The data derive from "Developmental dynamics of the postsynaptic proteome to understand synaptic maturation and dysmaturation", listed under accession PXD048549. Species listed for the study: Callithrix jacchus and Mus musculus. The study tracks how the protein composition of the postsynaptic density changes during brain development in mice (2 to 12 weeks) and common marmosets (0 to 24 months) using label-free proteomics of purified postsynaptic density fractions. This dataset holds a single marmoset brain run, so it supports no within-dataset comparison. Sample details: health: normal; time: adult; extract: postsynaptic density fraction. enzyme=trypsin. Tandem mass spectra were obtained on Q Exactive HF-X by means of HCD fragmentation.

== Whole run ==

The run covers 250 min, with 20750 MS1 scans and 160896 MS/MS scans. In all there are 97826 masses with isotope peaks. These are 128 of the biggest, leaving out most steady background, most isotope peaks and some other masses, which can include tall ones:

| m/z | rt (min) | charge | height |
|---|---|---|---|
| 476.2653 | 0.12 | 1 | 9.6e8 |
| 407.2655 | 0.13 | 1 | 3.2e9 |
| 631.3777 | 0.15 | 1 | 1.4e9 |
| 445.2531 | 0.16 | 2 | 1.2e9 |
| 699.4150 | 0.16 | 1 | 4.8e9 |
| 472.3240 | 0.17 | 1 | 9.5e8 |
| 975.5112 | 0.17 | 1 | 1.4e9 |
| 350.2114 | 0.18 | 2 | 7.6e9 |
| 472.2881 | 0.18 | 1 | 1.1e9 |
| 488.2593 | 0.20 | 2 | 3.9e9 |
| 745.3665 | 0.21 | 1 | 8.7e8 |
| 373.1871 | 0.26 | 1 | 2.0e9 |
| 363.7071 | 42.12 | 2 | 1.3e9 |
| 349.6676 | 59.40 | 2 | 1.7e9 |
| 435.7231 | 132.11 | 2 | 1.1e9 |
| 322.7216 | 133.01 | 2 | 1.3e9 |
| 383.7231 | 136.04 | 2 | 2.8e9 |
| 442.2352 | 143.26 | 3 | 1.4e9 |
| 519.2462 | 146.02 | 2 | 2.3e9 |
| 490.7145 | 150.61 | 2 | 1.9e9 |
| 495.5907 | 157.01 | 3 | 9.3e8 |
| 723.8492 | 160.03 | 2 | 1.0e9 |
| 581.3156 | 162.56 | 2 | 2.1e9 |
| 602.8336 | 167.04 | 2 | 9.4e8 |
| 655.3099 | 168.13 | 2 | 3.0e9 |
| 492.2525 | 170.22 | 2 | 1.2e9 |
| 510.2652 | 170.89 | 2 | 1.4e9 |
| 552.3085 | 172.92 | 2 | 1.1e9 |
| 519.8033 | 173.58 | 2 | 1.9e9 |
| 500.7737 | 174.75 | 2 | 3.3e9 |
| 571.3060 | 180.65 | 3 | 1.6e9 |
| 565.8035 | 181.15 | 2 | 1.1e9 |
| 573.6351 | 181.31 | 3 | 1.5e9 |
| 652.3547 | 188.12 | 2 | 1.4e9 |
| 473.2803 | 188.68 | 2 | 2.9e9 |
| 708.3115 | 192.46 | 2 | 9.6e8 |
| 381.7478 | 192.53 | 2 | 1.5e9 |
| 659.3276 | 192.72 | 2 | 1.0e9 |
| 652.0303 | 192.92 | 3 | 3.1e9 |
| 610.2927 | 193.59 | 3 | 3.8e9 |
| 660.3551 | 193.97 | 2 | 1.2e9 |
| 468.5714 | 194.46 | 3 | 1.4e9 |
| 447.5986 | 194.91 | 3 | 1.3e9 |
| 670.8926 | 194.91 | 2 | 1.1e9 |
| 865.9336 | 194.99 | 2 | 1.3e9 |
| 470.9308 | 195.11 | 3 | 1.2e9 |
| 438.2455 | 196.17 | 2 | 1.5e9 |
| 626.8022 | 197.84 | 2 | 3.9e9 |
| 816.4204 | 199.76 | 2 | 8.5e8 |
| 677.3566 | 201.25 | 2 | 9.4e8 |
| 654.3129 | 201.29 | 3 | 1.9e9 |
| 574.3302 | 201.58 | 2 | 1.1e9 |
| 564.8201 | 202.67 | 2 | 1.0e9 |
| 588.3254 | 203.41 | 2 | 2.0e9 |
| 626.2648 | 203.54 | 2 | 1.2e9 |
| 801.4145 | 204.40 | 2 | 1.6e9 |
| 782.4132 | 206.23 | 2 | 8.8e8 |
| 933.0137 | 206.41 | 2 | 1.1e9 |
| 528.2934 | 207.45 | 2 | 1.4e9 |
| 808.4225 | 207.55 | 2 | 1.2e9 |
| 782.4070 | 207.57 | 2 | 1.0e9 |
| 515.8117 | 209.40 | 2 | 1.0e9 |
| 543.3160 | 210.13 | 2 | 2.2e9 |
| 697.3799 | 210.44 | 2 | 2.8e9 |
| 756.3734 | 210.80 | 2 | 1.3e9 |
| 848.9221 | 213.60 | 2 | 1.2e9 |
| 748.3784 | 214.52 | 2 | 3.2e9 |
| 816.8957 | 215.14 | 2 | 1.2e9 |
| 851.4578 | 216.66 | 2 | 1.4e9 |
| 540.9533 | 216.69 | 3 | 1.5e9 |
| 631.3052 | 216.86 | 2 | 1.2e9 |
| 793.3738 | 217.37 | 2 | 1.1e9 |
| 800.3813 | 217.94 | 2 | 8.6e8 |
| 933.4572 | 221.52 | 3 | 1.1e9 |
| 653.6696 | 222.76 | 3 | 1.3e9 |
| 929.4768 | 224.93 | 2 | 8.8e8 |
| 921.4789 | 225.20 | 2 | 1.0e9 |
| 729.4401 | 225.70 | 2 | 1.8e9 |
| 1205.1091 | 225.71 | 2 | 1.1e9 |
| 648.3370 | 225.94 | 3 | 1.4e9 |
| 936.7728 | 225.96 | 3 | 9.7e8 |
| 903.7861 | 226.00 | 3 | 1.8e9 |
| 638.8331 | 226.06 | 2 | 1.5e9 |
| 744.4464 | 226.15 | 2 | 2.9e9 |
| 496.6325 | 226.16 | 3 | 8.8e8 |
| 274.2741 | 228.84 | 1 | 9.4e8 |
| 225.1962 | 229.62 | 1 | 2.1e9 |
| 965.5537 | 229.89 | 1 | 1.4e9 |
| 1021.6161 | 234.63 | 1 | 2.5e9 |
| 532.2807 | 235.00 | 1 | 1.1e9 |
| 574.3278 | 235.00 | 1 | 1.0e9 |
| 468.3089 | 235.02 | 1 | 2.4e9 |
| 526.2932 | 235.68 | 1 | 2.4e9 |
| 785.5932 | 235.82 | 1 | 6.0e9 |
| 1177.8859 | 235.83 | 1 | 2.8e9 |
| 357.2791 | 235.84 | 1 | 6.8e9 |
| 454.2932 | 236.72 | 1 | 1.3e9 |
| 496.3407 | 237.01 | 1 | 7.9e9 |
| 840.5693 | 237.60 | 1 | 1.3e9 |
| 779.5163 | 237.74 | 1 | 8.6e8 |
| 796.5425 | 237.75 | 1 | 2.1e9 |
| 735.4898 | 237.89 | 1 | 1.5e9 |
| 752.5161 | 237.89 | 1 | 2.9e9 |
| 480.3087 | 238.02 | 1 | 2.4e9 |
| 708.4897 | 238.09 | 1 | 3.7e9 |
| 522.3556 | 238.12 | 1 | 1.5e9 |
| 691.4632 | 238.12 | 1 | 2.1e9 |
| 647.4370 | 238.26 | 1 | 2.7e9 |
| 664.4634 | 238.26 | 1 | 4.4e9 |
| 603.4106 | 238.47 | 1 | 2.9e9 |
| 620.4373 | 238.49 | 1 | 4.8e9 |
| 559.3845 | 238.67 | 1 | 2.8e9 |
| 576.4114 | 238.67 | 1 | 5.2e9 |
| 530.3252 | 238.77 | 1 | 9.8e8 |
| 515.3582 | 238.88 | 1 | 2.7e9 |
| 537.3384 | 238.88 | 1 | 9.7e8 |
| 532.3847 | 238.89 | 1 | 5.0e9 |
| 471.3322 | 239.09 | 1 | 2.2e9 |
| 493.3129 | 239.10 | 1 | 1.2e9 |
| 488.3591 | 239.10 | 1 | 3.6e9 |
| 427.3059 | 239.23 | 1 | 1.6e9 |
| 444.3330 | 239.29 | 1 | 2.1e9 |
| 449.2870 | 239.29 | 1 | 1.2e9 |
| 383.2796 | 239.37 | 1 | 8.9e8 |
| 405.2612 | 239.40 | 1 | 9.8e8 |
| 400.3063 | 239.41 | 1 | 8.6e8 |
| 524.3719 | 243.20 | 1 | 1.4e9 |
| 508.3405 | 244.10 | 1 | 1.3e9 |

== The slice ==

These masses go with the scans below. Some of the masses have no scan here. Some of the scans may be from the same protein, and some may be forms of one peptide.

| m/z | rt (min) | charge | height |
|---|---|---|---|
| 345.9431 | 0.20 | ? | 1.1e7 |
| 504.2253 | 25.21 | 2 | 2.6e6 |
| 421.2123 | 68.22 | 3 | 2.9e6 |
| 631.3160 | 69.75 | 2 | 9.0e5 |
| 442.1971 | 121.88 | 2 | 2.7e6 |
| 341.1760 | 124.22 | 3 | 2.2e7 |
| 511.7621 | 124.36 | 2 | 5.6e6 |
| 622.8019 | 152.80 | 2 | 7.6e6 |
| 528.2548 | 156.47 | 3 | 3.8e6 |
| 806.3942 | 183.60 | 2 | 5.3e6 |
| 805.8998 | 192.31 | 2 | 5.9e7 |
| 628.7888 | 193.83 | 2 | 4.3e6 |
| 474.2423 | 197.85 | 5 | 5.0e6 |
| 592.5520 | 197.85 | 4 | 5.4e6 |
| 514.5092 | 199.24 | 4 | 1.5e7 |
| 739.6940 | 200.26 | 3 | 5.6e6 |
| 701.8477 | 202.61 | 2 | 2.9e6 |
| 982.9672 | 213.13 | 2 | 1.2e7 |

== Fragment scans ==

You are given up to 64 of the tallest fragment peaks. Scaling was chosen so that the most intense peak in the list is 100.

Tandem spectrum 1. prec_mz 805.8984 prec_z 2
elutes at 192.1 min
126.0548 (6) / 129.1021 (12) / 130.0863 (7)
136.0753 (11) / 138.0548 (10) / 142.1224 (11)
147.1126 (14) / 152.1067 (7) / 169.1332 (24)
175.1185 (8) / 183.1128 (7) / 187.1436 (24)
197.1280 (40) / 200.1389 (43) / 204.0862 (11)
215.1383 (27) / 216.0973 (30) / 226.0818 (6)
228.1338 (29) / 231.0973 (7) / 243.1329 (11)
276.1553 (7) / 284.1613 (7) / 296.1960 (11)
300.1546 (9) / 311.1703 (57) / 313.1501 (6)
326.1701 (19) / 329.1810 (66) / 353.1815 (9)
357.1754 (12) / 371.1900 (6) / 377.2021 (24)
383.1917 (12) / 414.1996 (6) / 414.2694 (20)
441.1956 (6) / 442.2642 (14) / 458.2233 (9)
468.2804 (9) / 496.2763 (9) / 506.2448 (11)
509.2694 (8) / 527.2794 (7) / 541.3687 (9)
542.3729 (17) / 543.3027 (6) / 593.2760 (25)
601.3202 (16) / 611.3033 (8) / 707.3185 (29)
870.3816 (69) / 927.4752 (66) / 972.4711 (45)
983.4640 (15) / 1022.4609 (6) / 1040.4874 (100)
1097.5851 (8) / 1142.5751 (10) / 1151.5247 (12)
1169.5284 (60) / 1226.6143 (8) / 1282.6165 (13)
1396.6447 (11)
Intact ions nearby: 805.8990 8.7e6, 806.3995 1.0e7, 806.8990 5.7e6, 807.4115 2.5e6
Best candidate: LTNLEGIYNSETEK - confident
From: Unconventional myosin-Va (MYO5A, F6ZG17)
Fragment assignments: y9 (1040.4874) | y7 (870.3816) | b3 (329.1810) | y10 (1169.5284) | b3-18 (311.1703) | NL-28 internal (200.1389) | b2-18 (197.1280) | TN internal (216.0973) | y6 (707.3185) | NL internal (228.1338) | b2 (215.1383) | y5 (593.2760) | y3 (377.2021) | a2 (187.1436) | a4 (414.2694) | y8 (983.4640) | b4 (442.2642) | y1 (147.1126) | y11 (1282.6165) | y1-18 (129.1021) | NLE internal (357.1754) | y10-18 (1151.5247) | Imm-Y (136.0753) | y4 (506.2448) | y12 (1396.6447) | TNLE internal (458.2233) | LEG internal (300.1546) | b6-17 (611.3033) | y2 (276.1553) | ET internal (231.0973) | y1-17 (130.0863) | NLEG internal (414.1996)
Likely co-fragmented peptide: ELQVGIPVTDEAGQR (2+), giving y1 (175.1185) | b2 (243.1329) | b3 (371.1900) | b5 (527.2794) | y9 (972.4711) | y11 (1142.5751)

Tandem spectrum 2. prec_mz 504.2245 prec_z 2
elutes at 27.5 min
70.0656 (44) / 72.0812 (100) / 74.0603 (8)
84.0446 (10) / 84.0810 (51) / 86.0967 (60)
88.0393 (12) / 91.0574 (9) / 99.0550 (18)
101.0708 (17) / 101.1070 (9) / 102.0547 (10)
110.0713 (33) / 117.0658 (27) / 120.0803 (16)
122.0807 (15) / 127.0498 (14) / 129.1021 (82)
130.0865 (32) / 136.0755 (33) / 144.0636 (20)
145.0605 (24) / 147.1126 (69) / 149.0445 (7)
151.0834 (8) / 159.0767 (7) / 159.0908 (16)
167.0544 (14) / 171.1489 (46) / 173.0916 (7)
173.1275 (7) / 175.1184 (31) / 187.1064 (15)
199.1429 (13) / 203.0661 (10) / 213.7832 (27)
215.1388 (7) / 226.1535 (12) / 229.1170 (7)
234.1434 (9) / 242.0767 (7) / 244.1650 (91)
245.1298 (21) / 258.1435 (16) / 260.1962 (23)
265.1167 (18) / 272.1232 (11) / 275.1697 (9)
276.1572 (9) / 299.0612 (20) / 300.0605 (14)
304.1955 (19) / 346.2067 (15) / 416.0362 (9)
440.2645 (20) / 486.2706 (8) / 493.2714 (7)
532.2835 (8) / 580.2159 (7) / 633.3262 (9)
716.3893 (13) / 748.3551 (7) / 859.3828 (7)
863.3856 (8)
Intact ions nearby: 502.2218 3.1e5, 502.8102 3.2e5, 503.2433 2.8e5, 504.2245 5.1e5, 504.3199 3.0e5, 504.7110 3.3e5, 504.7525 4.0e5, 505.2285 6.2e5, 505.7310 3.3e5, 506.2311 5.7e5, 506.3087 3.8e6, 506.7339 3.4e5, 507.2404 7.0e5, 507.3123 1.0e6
Best candidate: GSDDTWAQK - confident
From: Unconventional myosin-Va (MYO5A, F6ZG17)
Fragment assignments: y1-18 (129.1021) | y1 (147.1126) | Imm-K-17 (84.0810) | y1-17 (130.0865) | a2 (117.0658) | b2 (145.0605) | Imm-Q (101.0708) | y2-17 (258.1435) | Imm-W (159.0908) | y3 (346.2067) | b2-18 (127.0498) | Imm-D (88.0393) | Imm-Q-17 (84.0446) | y2 (275.1697) | y5 (633.3262) | Imm-K (101.1070) | y7 (863.3856) | Imm-T (74.0603) | y4 (532.2835) | b3-18 (242.0767) | y6 (748.3551)

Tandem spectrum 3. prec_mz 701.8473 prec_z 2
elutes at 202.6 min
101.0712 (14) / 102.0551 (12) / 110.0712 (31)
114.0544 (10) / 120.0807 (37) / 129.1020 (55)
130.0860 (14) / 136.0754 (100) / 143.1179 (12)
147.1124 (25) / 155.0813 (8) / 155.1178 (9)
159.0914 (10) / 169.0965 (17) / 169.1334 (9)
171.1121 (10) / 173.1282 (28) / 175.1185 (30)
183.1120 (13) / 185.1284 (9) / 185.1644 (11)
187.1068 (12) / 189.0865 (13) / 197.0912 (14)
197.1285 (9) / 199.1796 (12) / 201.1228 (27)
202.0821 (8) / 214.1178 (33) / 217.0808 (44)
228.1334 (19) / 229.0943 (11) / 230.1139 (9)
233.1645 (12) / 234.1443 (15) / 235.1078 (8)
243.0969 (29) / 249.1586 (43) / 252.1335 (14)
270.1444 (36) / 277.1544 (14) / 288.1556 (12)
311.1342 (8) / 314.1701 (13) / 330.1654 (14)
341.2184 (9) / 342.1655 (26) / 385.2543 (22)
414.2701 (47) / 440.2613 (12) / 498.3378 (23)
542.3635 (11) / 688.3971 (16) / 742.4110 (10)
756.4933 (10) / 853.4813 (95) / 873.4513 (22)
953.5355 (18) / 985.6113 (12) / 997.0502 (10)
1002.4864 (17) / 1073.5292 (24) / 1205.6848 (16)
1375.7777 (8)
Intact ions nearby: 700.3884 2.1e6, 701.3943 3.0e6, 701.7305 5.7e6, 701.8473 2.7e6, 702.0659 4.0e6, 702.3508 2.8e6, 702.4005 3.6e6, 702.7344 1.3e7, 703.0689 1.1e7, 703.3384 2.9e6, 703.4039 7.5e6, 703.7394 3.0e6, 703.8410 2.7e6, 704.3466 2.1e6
Best candidate: SEIAEMEDIPLR - confident
From: Unconventional myosin-Va (MYO5A, F6ZG17)
Fragment assignments: b2 (217.0808) | y1 (175.1185) | y9 (1073.5292) | y4 (498.3378) | y3 (385.2543) | y7 (873.4513) | y8 (1002.4864) | b3 (330.1654) | a2 (189.0865) | Imm-E (102.0551) | y6 (742.4110)

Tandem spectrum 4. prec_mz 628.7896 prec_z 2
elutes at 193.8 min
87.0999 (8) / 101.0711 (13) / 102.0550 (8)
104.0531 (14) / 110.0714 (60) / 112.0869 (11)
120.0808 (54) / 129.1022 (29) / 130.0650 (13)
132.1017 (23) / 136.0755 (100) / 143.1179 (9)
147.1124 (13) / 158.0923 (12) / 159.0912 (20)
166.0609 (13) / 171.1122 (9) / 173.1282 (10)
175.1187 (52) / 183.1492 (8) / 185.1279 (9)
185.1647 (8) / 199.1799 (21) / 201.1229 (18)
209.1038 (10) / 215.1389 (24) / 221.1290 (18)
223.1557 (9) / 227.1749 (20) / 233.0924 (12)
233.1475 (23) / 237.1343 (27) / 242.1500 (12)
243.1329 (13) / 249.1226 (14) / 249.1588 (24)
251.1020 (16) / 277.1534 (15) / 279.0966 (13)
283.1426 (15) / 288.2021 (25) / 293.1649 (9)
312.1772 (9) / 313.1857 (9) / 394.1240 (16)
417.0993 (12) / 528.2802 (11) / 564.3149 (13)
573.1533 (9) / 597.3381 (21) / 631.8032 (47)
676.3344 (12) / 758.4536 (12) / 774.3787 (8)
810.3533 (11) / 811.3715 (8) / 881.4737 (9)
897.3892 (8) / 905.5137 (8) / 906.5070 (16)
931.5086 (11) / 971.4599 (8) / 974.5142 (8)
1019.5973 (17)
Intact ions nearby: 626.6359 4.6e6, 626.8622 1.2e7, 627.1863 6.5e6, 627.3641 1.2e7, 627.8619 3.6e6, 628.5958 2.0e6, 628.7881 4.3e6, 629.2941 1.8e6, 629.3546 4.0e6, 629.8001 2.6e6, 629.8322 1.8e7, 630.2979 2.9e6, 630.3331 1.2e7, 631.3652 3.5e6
Best candidate: YDDLKEEMTL - unlikely
From: Unconventional myosin-Va (MYO5A, F6ZG17), if the peptide is right
Fragment assignments: Imm-Y (136.0755) | y2-18 (215.1389) | y2 (233.1475) | y1 (132.1017) | a2 (251.1020) | b3 (394.1240) | Imm-M (104.0531) | b2 (279.0966) | Imm-E (102.0550)

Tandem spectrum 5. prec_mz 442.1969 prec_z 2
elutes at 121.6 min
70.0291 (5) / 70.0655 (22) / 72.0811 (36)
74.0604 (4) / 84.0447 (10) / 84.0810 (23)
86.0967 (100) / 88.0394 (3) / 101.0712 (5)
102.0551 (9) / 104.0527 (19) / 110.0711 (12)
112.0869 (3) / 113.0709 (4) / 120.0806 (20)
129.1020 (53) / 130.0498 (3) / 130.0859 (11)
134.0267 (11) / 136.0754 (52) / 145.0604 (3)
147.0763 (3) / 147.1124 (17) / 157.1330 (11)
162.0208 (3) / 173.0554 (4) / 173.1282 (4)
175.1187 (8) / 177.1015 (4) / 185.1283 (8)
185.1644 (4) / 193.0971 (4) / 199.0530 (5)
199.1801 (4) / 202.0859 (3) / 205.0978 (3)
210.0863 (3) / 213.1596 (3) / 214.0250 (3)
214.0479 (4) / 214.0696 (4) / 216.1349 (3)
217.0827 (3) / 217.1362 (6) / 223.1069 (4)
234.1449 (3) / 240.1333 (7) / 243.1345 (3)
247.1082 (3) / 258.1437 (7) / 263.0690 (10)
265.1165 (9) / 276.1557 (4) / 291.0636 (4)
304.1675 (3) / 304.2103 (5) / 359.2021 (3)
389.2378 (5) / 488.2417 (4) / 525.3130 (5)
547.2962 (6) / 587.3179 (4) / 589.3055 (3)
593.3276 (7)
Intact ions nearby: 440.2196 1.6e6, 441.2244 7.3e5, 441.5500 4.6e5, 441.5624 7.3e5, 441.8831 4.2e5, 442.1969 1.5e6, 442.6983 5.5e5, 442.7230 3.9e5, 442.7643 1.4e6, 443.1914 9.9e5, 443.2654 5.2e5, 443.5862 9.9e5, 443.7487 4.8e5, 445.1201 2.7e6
Best candidate: C[Carboxymethyl]EGFLEK - unlikely
From: Unconventional myosin-Va (MYO5A, F6ZG17), if the peptide is right
Fragment assignments: Imm-L/I (86.0967) | y1-18 (129.1020) | Imm-K-17 (84.0810) | Imm-F (120.0806) | y1 (147.1124) | a1 (134.0267) | y1-17 (130.0859) | a2 (263.0690) | Imm-E-18 (84.0447) | Imm-E (102.0551) | y5 (593.3276) | y2-18 (258.1437) | y3 (389.2378) | y2 (276.1557) | b2 (291.0636)

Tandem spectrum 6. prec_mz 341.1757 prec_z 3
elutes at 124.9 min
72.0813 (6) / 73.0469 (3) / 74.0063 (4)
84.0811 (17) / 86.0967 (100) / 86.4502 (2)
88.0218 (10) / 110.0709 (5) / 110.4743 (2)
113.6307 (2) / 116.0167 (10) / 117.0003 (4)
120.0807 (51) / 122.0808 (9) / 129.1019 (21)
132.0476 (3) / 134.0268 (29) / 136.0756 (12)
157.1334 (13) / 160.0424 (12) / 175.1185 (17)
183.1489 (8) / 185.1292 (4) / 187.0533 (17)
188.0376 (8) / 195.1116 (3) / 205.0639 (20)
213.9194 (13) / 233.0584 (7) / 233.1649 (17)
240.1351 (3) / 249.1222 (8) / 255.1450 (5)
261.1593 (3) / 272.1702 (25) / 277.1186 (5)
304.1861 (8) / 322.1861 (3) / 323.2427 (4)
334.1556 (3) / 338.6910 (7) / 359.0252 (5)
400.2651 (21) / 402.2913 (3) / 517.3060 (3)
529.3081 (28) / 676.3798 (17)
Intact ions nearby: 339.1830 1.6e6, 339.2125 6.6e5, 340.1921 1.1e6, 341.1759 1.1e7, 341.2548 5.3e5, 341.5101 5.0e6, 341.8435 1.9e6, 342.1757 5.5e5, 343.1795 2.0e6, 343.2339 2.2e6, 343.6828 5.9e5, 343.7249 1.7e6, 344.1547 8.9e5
Best candidate: C[Carboxymethyl]ALFEKPR - confident
From: Unconventional myosin-Va (MYO5A, F6ZG17)
Fragment assignments: Imm-L/I (86.0967) | Imm-F (120.0807) | a1 (134.0268) | y4 (529.3081) | y2 (272.1702) | y3 (400.2651) | a2 (205.0639) | LF-28 internal (233.1649) | Imm-K-17 (84.0811) | y5 (676.3798) | y1 (175.1185) | AL-28 internal (157.1334) | FE-28 internal (249.1222) | b2 (233.0584) | y5(2+) (338.6910) | y2-17 (255.1450) | FE internal (277.1186) | AL internal (185.1292) | LF internal (261.1593)

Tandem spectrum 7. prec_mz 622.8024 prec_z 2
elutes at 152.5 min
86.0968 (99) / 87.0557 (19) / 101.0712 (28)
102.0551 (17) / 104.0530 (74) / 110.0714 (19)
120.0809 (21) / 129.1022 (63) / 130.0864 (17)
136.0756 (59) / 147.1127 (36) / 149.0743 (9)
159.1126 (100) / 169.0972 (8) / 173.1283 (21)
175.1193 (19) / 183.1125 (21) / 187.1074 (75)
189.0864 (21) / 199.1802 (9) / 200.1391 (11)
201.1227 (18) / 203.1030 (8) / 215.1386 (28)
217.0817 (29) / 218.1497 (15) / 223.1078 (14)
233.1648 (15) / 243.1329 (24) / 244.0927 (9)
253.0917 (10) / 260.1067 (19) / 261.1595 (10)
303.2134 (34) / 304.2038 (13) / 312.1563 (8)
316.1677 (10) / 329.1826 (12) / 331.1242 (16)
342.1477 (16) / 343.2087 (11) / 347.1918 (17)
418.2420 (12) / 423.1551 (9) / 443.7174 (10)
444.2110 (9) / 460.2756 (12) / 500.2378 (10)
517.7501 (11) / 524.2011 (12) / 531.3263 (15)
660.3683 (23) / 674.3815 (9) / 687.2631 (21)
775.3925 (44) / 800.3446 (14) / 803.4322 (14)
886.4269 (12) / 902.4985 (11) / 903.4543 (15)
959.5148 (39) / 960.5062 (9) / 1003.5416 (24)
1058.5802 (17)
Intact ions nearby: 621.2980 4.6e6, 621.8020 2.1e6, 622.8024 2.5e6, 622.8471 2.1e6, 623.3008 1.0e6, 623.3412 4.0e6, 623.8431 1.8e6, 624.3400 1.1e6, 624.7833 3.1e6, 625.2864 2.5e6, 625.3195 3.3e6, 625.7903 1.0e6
Best candidate: [Gln->pyro-Glu]-QVMQDELDRK - confident
From: Unconventional myosin-Va (MYO5A, F6ZG17)
Fragment assignments: Imm-L/I (86.0968) | Imm-M (104.0530) | y1-18 (129.1022) | y6 (775.3925) | y1 (147.1127) | y2 (303.2134) | Imm-Q (101.0712) | y5 (660.3683) | a2 (183.1125) | Imm-E (102.0551) | y1-17 (130.0864) | b3 (342.1477) | y7 (903.4543) | y4 (531.3263) | y7-17 (886.4269) | y3 (418.2420) | y8(2+) (517.7501) | y7-17(2+) (443.7174)

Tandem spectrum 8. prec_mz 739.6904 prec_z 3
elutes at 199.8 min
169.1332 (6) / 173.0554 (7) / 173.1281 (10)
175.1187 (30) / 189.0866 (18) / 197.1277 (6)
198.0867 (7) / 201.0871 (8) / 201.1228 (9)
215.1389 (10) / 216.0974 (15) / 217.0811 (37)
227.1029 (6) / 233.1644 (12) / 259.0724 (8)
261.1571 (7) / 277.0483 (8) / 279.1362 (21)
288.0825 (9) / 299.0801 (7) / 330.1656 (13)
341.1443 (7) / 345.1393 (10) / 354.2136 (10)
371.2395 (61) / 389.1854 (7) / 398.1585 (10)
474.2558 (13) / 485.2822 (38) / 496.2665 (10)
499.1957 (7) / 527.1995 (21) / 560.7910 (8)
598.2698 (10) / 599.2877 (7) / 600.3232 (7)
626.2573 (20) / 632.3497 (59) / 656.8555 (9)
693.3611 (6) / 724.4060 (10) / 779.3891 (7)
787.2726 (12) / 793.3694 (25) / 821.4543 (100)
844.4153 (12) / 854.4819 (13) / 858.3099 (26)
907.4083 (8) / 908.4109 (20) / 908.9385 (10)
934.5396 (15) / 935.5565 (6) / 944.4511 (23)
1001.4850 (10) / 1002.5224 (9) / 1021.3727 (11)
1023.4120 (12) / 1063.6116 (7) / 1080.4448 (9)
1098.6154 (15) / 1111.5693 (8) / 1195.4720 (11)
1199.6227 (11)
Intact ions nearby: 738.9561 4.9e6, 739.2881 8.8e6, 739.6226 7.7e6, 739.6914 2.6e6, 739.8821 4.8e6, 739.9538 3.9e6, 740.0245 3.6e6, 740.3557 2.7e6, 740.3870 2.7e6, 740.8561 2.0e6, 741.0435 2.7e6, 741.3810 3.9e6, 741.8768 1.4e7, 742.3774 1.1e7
Relative to scan 3, this peptide measures about 814.37 Da heavier. Recurring here: that scan's b2 and b3. Moved by the same mass: scan 3's y3 to 1199.6227 (y10 here).
Best candidate: SEIAEMEDIPLRTEEPTEK - probable
From: Unconventional myosin-Va (MYO5A, F6ZG17)
Fragment assignments: b2 (217.0811) | y16(2+) (944.4511) | a2 (189.0866) | b3 (330.1656) | y4 (474.2558) | y14(2+) (844.4153) | y10 (1199.6227) | y15(2+) (908.9385) | y11(2+) (656.8555) | y10(2+) (600.3232)

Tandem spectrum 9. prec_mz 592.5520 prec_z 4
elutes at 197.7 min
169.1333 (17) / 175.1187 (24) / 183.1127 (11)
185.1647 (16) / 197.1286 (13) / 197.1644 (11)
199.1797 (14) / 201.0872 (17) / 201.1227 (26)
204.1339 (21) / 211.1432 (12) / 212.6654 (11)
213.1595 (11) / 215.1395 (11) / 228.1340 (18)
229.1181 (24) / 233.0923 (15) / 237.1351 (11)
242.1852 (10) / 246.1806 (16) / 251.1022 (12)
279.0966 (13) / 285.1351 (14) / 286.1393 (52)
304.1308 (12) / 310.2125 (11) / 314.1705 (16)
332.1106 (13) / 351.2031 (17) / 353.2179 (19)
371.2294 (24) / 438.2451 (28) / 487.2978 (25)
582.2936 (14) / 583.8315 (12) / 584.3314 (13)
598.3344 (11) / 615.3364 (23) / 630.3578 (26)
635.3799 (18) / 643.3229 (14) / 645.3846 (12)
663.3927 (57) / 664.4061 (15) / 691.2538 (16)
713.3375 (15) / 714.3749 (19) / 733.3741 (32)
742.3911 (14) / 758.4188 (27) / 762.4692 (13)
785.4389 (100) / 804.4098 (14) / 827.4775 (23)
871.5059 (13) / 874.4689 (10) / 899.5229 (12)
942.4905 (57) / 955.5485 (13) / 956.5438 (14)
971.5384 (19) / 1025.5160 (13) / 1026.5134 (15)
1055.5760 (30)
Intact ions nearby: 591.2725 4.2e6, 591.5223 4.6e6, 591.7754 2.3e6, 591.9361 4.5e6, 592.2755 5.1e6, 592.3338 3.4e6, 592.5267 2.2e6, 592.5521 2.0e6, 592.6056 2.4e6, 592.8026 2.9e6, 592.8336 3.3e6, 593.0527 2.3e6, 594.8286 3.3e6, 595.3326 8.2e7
Best candidate: YDDLKEEMTLMVHVPKPGHK - probable
From: Unconventional myosin-Va (MYO5A, F6ZG17)
Fragment assignments: y6 (663.3927) | y4 (438.2451) | b2 (279.0966) | y7 (762.4692) | a2 (251.1022) | y8 (899.5229)

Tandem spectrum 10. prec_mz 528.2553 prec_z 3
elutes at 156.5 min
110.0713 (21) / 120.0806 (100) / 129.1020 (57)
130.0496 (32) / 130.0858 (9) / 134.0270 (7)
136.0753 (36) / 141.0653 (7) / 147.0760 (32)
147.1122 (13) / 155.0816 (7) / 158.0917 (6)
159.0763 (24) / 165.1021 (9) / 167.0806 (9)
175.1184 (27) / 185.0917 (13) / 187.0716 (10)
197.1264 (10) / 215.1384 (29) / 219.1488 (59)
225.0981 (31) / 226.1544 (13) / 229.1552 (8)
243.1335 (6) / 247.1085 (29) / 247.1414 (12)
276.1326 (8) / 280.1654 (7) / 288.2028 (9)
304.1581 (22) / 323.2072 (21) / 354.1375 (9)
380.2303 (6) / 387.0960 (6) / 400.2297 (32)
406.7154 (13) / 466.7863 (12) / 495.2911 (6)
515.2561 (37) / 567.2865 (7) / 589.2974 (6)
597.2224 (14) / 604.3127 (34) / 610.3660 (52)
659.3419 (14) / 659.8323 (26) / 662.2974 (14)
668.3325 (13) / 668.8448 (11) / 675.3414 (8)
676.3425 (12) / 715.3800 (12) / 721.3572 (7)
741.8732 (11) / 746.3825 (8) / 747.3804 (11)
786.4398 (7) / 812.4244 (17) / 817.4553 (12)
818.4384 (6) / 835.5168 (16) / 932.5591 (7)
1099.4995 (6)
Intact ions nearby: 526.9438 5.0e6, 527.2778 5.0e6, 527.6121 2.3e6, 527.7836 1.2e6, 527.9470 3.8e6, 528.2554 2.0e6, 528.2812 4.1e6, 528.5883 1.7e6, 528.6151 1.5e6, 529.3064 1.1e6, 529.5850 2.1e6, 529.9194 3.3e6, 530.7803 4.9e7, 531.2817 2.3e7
Best candidate: SHENEAEALRGEIQ - likely
From: Unconventional myosin-Va (MYO5A, F6ZG17), if the peptide is right
Fragment assignments: y1-17 (130.0496) | y1 (147.0760) | b2 (225.0981) | Imm-H (110.0713) | b5 (597.2224) | b12(2+) (662.2974) | b3 (354.1375) | y7 (786.4398) | y2-17 (243.1335)

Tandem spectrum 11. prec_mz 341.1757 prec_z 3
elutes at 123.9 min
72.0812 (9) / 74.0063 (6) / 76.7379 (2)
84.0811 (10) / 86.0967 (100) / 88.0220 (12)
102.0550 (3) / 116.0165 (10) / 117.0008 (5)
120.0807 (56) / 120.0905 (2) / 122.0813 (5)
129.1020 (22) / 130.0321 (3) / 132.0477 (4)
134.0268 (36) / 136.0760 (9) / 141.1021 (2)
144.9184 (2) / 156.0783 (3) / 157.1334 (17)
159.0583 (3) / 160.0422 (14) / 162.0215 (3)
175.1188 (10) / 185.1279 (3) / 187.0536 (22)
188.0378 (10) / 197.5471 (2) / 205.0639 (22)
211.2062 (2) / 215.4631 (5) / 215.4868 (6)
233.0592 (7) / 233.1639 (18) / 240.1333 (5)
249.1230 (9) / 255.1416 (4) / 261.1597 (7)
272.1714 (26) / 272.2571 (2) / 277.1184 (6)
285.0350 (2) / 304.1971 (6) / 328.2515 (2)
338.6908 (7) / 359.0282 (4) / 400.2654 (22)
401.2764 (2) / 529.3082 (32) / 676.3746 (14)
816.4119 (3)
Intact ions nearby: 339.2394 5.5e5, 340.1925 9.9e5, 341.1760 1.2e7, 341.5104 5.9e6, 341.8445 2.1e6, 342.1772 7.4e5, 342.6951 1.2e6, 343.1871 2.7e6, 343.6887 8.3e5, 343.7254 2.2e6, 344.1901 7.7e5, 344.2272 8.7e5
The same precursor as scan 6. Recurring here: that scan's b2, y1, y2, y3, y4, y5 and y5(2+).
Best candidate: C[Carboxymethyl]ALFEKPR - confident
From: Unconventional myosin-Va (MYO5A, F6ZG17)
Fragment assignments: Imm-L/I (86.0967) | Imm-F (120.0807) | a1 (134.0268) | y4 (529.3082) | y2 (272.1714) | a2 (205.0639) | y3 (400.2654) | LF-28 internal (233.1639) | AL-28 internal (157.1334) | y5 (676.3746) | Imm-K-17 (84.0811) | y1 (175.1188) | FE-28 internal (249.1230) | y5(2+) (338.6908) | b2 (233.0592) | LF internal (261.1597) | FE internal (277.1184) | y2-17 (255.1416) | Imm-E (102.0550) | AL internal (185.1279)

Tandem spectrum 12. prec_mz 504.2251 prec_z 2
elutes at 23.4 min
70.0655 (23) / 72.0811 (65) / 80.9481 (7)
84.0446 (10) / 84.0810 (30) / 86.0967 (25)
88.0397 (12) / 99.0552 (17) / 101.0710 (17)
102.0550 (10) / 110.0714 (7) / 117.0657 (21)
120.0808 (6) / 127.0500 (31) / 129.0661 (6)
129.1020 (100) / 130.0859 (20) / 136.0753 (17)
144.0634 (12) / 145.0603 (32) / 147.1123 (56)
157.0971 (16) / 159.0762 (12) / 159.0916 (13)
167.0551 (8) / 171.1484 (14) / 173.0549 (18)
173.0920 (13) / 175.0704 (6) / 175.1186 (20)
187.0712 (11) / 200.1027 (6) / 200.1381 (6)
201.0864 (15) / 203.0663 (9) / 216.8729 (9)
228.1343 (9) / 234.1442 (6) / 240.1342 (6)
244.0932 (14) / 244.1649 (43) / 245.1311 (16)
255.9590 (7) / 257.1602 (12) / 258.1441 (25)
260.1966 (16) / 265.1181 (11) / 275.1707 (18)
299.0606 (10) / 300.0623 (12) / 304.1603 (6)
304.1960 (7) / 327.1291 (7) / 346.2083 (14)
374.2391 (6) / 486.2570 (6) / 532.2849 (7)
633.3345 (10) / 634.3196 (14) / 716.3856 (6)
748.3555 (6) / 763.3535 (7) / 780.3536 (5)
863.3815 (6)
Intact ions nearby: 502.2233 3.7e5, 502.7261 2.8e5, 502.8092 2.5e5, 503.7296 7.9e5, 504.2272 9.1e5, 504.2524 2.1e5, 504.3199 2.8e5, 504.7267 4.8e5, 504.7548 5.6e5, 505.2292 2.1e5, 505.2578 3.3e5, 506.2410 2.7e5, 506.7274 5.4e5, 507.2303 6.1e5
Same precursor as scan 2, but 4 min earlier. Recurring here: scan 2's b2, y1, y2, y3, y4, y5, y6 and y7.
Best candidate: GSDDTWAQK - confident
From: Unconventional myosin-Va (MYO5A, F6ZG17)
Fragment assignments: y1-18 (129.1020) | y1 (147.1123) | b2 (145.0603) | b2-18 (127.0500) | Imm-K-17 (84.0810) | y2-17 (258.1441) | a2 (117.0657) | y1-17 (130.0859) | y2 (275.1707) | Imm-Q (101.0710) | y3 (346.2083) | Imm-W (159.0916) | y2-18 (257.1602) | Imm-D (88.0397) | Imm-Q-17 (84.0446) | y5 (633.3345) | y4 (532.2849) | y7 (863.3815) | y6 (748.3555)

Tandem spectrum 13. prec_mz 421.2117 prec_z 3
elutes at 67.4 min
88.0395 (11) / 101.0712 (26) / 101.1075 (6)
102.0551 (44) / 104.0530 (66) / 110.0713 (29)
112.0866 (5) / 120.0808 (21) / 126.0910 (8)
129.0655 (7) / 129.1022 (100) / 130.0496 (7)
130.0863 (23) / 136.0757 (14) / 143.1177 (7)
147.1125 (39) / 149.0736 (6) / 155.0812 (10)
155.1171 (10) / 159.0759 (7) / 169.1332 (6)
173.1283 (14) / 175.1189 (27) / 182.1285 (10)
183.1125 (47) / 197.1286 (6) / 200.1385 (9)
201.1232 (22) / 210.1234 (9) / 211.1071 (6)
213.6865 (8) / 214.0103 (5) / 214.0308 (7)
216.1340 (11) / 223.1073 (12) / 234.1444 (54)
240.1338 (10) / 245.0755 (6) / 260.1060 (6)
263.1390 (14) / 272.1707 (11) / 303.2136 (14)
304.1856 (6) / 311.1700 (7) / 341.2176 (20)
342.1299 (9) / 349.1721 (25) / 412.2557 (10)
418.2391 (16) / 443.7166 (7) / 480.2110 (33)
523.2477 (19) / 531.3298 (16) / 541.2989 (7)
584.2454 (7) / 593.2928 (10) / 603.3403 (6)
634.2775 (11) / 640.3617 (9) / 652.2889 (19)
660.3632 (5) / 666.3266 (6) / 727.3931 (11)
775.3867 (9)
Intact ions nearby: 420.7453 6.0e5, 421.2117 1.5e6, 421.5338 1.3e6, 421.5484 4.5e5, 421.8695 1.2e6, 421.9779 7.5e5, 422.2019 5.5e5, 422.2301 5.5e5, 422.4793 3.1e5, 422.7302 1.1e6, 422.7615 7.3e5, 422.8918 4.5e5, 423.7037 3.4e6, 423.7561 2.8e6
Relative to scan 7, the neutral mass is about 17.02 Da heavier. The peaks in common include scan 7's y1, y2, y3, y4, y5 and y6.
Best candidate: QVMQDELDRK - confident
From: Unconventional myosin-Va (MYO5A, F6ZG17)
Fragment assignments: y1-18 (129.1022) | Imm-M (104.0530) | Imm-E (102.0551) | y1 (147.1125) | a1 (101.0712) | y1-17 (130.0863) | y3 (418.2391) | y4 (531.3298) | y2 (303.2136) | Imm-D (88.0395) | a2 (200.1385) | y6 (775.3867) | b2-18 (210.1234) | b5-18 (584.2454) | y7-17(2+) (443.7166) | b2-17 (211.1071) | Imm-K (101.1075) | y5 (660.3632) | Imm-R-17 (112.0866)

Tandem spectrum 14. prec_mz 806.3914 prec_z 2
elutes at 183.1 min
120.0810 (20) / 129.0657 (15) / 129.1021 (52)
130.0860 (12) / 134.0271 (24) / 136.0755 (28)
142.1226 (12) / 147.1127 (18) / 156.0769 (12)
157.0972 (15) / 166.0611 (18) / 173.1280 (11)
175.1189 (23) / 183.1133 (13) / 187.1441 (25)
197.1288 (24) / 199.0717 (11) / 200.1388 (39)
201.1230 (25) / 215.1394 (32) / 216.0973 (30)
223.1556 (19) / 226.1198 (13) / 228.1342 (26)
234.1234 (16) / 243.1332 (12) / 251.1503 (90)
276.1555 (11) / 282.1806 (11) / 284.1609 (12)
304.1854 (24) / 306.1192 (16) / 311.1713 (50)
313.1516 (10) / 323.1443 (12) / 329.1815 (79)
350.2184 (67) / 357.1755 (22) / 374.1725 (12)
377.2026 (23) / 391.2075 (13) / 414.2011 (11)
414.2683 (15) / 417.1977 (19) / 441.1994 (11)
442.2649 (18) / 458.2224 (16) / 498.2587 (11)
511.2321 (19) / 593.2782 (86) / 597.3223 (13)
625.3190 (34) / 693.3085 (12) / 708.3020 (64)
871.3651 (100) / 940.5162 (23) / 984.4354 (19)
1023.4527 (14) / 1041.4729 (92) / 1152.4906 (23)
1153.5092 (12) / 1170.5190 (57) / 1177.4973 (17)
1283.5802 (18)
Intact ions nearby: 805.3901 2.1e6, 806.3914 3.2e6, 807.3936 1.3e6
Against scan 1, this peptide measures about 0.99 Da heavier. Recurring here: that scan's b2, b3, b4, y1, y2, y3 and y5. Shifted by that mass: scan 1's y6 to 708.3020, y7 to 871.3651, y9 to 1041.4729, y10 to 1170.5190.
Best candidate: LTNLEGIYN[Deamidated]SETEK - confident
From: Unconventional myosin-Va (MYO5A, F6ZG17)
Fragment assignments: y7 (871.3651) | y9 (1041.4729) | y5 (593.2782) | b3 (329.1815) | y6 (708.3020) | y10 (1170.5190) | y1-18 (129.1021) | b3-18 (311.1713) | NL-28 internal (200.1388) | b2 (215.1394) | TN internal (216.0973) | Imm-Y (136.0755) | NL internal (228.1342) | a2 (187.1441) | b2-18 (197.1288) | y10-18 (1152.4906) | y3 (377.2026) | NLE internal (357.1755) | b4 (442.2649) | y1 (147.1127) | TNLE internal (458.2224) | a4 (414.2683) | y9-18 (1023.4527) | y1-17 (130.0860) | LE internal (243.1332) | NLEG internal (414.2011) | y2 (276.1555)

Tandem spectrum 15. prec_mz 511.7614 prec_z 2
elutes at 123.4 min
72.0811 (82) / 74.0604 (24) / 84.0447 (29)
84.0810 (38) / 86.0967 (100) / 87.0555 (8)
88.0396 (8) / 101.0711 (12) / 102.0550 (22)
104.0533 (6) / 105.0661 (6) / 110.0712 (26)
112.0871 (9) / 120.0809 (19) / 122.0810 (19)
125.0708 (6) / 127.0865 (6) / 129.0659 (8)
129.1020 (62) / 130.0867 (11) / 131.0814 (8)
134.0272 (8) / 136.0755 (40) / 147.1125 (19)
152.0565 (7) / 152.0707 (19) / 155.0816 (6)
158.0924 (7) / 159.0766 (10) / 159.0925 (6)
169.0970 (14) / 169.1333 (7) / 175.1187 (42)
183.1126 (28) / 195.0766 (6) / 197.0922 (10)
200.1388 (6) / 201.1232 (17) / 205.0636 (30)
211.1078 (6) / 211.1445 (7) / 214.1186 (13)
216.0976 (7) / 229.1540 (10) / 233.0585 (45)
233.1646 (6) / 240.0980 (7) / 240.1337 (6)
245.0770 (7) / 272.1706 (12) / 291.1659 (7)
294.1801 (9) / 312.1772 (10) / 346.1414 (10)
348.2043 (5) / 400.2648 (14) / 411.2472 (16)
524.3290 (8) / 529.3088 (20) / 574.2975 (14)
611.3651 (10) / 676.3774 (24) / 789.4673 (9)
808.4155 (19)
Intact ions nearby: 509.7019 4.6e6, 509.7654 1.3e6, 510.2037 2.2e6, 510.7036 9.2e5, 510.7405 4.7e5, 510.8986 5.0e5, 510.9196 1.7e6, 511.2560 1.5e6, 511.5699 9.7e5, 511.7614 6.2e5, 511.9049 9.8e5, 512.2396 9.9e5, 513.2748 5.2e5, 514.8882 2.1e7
Best candidate: C[Carboxymethyl]ALFEKPR at M+1 - confident
From: Unconventional myosin-Va (MYO5A, F6ZG17)
Fragment assignments: Imm-L/I (86.0967) | b2 (233.0585) | y1 (175.1187) | Imm-K-17 (84.0810) | a2 (205.0636) | Imm-E-18 (84.0447) | y5 (676.3774) | Imm-E (102.0550) | y4 (529.3088) | Imm-F (120.0809) | y3 (400.2648) | y2 (272.1706) | b3 (346.1414) | y6 (789.4673) | Imm-R-17 (112.0871) | a1 (134.0272) | y1-17 (158.0924)

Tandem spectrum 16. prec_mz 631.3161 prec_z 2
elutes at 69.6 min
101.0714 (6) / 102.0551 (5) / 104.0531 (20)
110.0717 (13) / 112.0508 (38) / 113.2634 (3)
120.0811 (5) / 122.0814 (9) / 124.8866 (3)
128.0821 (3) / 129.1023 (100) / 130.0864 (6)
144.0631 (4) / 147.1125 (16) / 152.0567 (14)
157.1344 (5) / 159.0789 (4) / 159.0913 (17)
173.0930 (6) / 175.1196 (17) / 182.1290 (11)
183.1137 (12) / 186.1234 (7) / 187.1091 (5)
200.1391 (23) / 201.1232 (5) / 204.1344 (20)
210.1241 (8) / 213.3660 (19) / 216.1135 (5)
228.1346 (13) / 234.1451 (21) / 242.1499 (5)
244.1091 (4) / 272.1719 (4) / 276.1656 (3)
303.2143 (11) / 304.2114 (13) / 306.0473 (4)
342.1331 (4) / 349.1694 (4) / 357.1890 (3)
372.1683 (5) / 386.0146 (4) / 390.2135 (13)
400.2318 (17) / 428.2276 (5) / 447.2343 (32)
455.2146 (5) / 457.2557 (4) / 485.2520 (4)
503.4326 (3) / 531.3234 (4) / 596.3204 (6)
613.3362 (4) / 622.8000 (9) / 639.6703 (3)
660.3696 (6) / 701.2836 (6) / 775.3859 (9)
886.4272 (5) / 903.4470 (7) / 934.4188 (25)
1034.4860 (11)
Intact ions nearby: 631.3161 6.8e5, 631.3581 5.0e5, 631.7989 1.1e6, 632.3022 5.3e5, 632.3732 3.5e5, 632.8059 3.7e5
Same neutral mass as scan 13, in a different charge state, but 2 min later. The peaks in common include scan 13's y1, y2, y4, y5 and y6.
Best candidate: QVMQDELDRK - confident
From: Unconventional myosin-Va (MYO5A, F6ZG17)
Fragment assignments: y1-18 (129.1023) | a2 (200.1391) | Imm-M (104.0531) | y3-18 (400.2318) | y1 (147.1125) | b2 (228.1346) | y2 (303.2143) | y8 (1034.4860) | prec-17(2+) (622.8000) | y6 (775.3859) | b2-18 (210.1241) | y7 (903.4470) | y1-17 (130.0864) | a1 (101.0714) | y5 (660.3696) | y7-17 (886.4272) | Imm-E (102.0551) | y4 (531.3234)

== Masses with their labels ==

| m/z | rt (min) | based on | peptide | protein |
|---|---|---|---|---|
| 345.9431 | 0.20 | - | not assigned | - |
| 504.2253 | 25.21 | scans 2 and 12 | GSDDTWAQK | MYO5A |
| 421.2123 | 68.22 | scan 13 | QVMQDELDRK | MYO5A |
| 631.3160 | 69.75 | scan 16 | QVMQDELDRK | MYO5A |
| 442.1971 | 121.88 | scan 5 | C[Carboxymethyl]EGFLEK (only a guess) | MYO5A, if the peptide is right |
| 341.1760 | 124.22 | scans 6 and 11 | C[Carboxymethyl]ALFEKPR | MYO5A |
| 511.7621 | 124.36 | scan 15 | C[Carboxymethyl]ALFEKPR at M+1 | MYO5A |
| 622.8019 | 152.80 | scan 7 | [Gln->pyro-Glu]-QVMQDELDRK | MYO5A |
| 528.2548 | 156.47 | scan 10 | SHENEAEALRGEIQ (uncertain) | MYO5A, if the peptide is right |
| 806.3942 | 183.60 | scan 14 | LTNLEGIYN[Deamidated]SETEK | MYO5A |
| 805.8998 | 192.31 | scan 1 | LTNLEGIYNSETEK | MYO5A |
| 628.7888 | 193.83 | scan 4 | YDDLKEEMTL (only a guess) | MYO5A, if the peptide is right |
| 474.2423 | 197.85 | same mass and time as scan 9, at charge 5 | YDDLKEEMTLMVHVPKPGHK | MYO5A |
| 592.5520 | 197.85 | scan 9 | YDDLKEEMTLMVHVPKPGHK | MYO5A |
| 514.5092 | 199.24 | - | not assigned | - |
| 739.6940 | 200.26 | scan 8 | SEIAEMEDIPLRTEEPTEK | MYO5A |
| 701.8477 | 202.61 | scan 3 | SEIAEMEDIPLR | MYO5A |
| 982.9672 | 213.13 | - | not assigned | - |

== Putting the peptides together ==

- Scans 1, 2, 3, 6, 7, 8, 9, 11, 12, 13, 14, 15 and 16: 7 peptides of Unconventional myosin-Va (MYO5A, F6ZG17). These scans cover residues 518-526, 535-542, 950-963, 1092-1111, 1128-1146 and 1170-1179 of its 1855 residues. Scans 4, 5 and 10 may belong here too.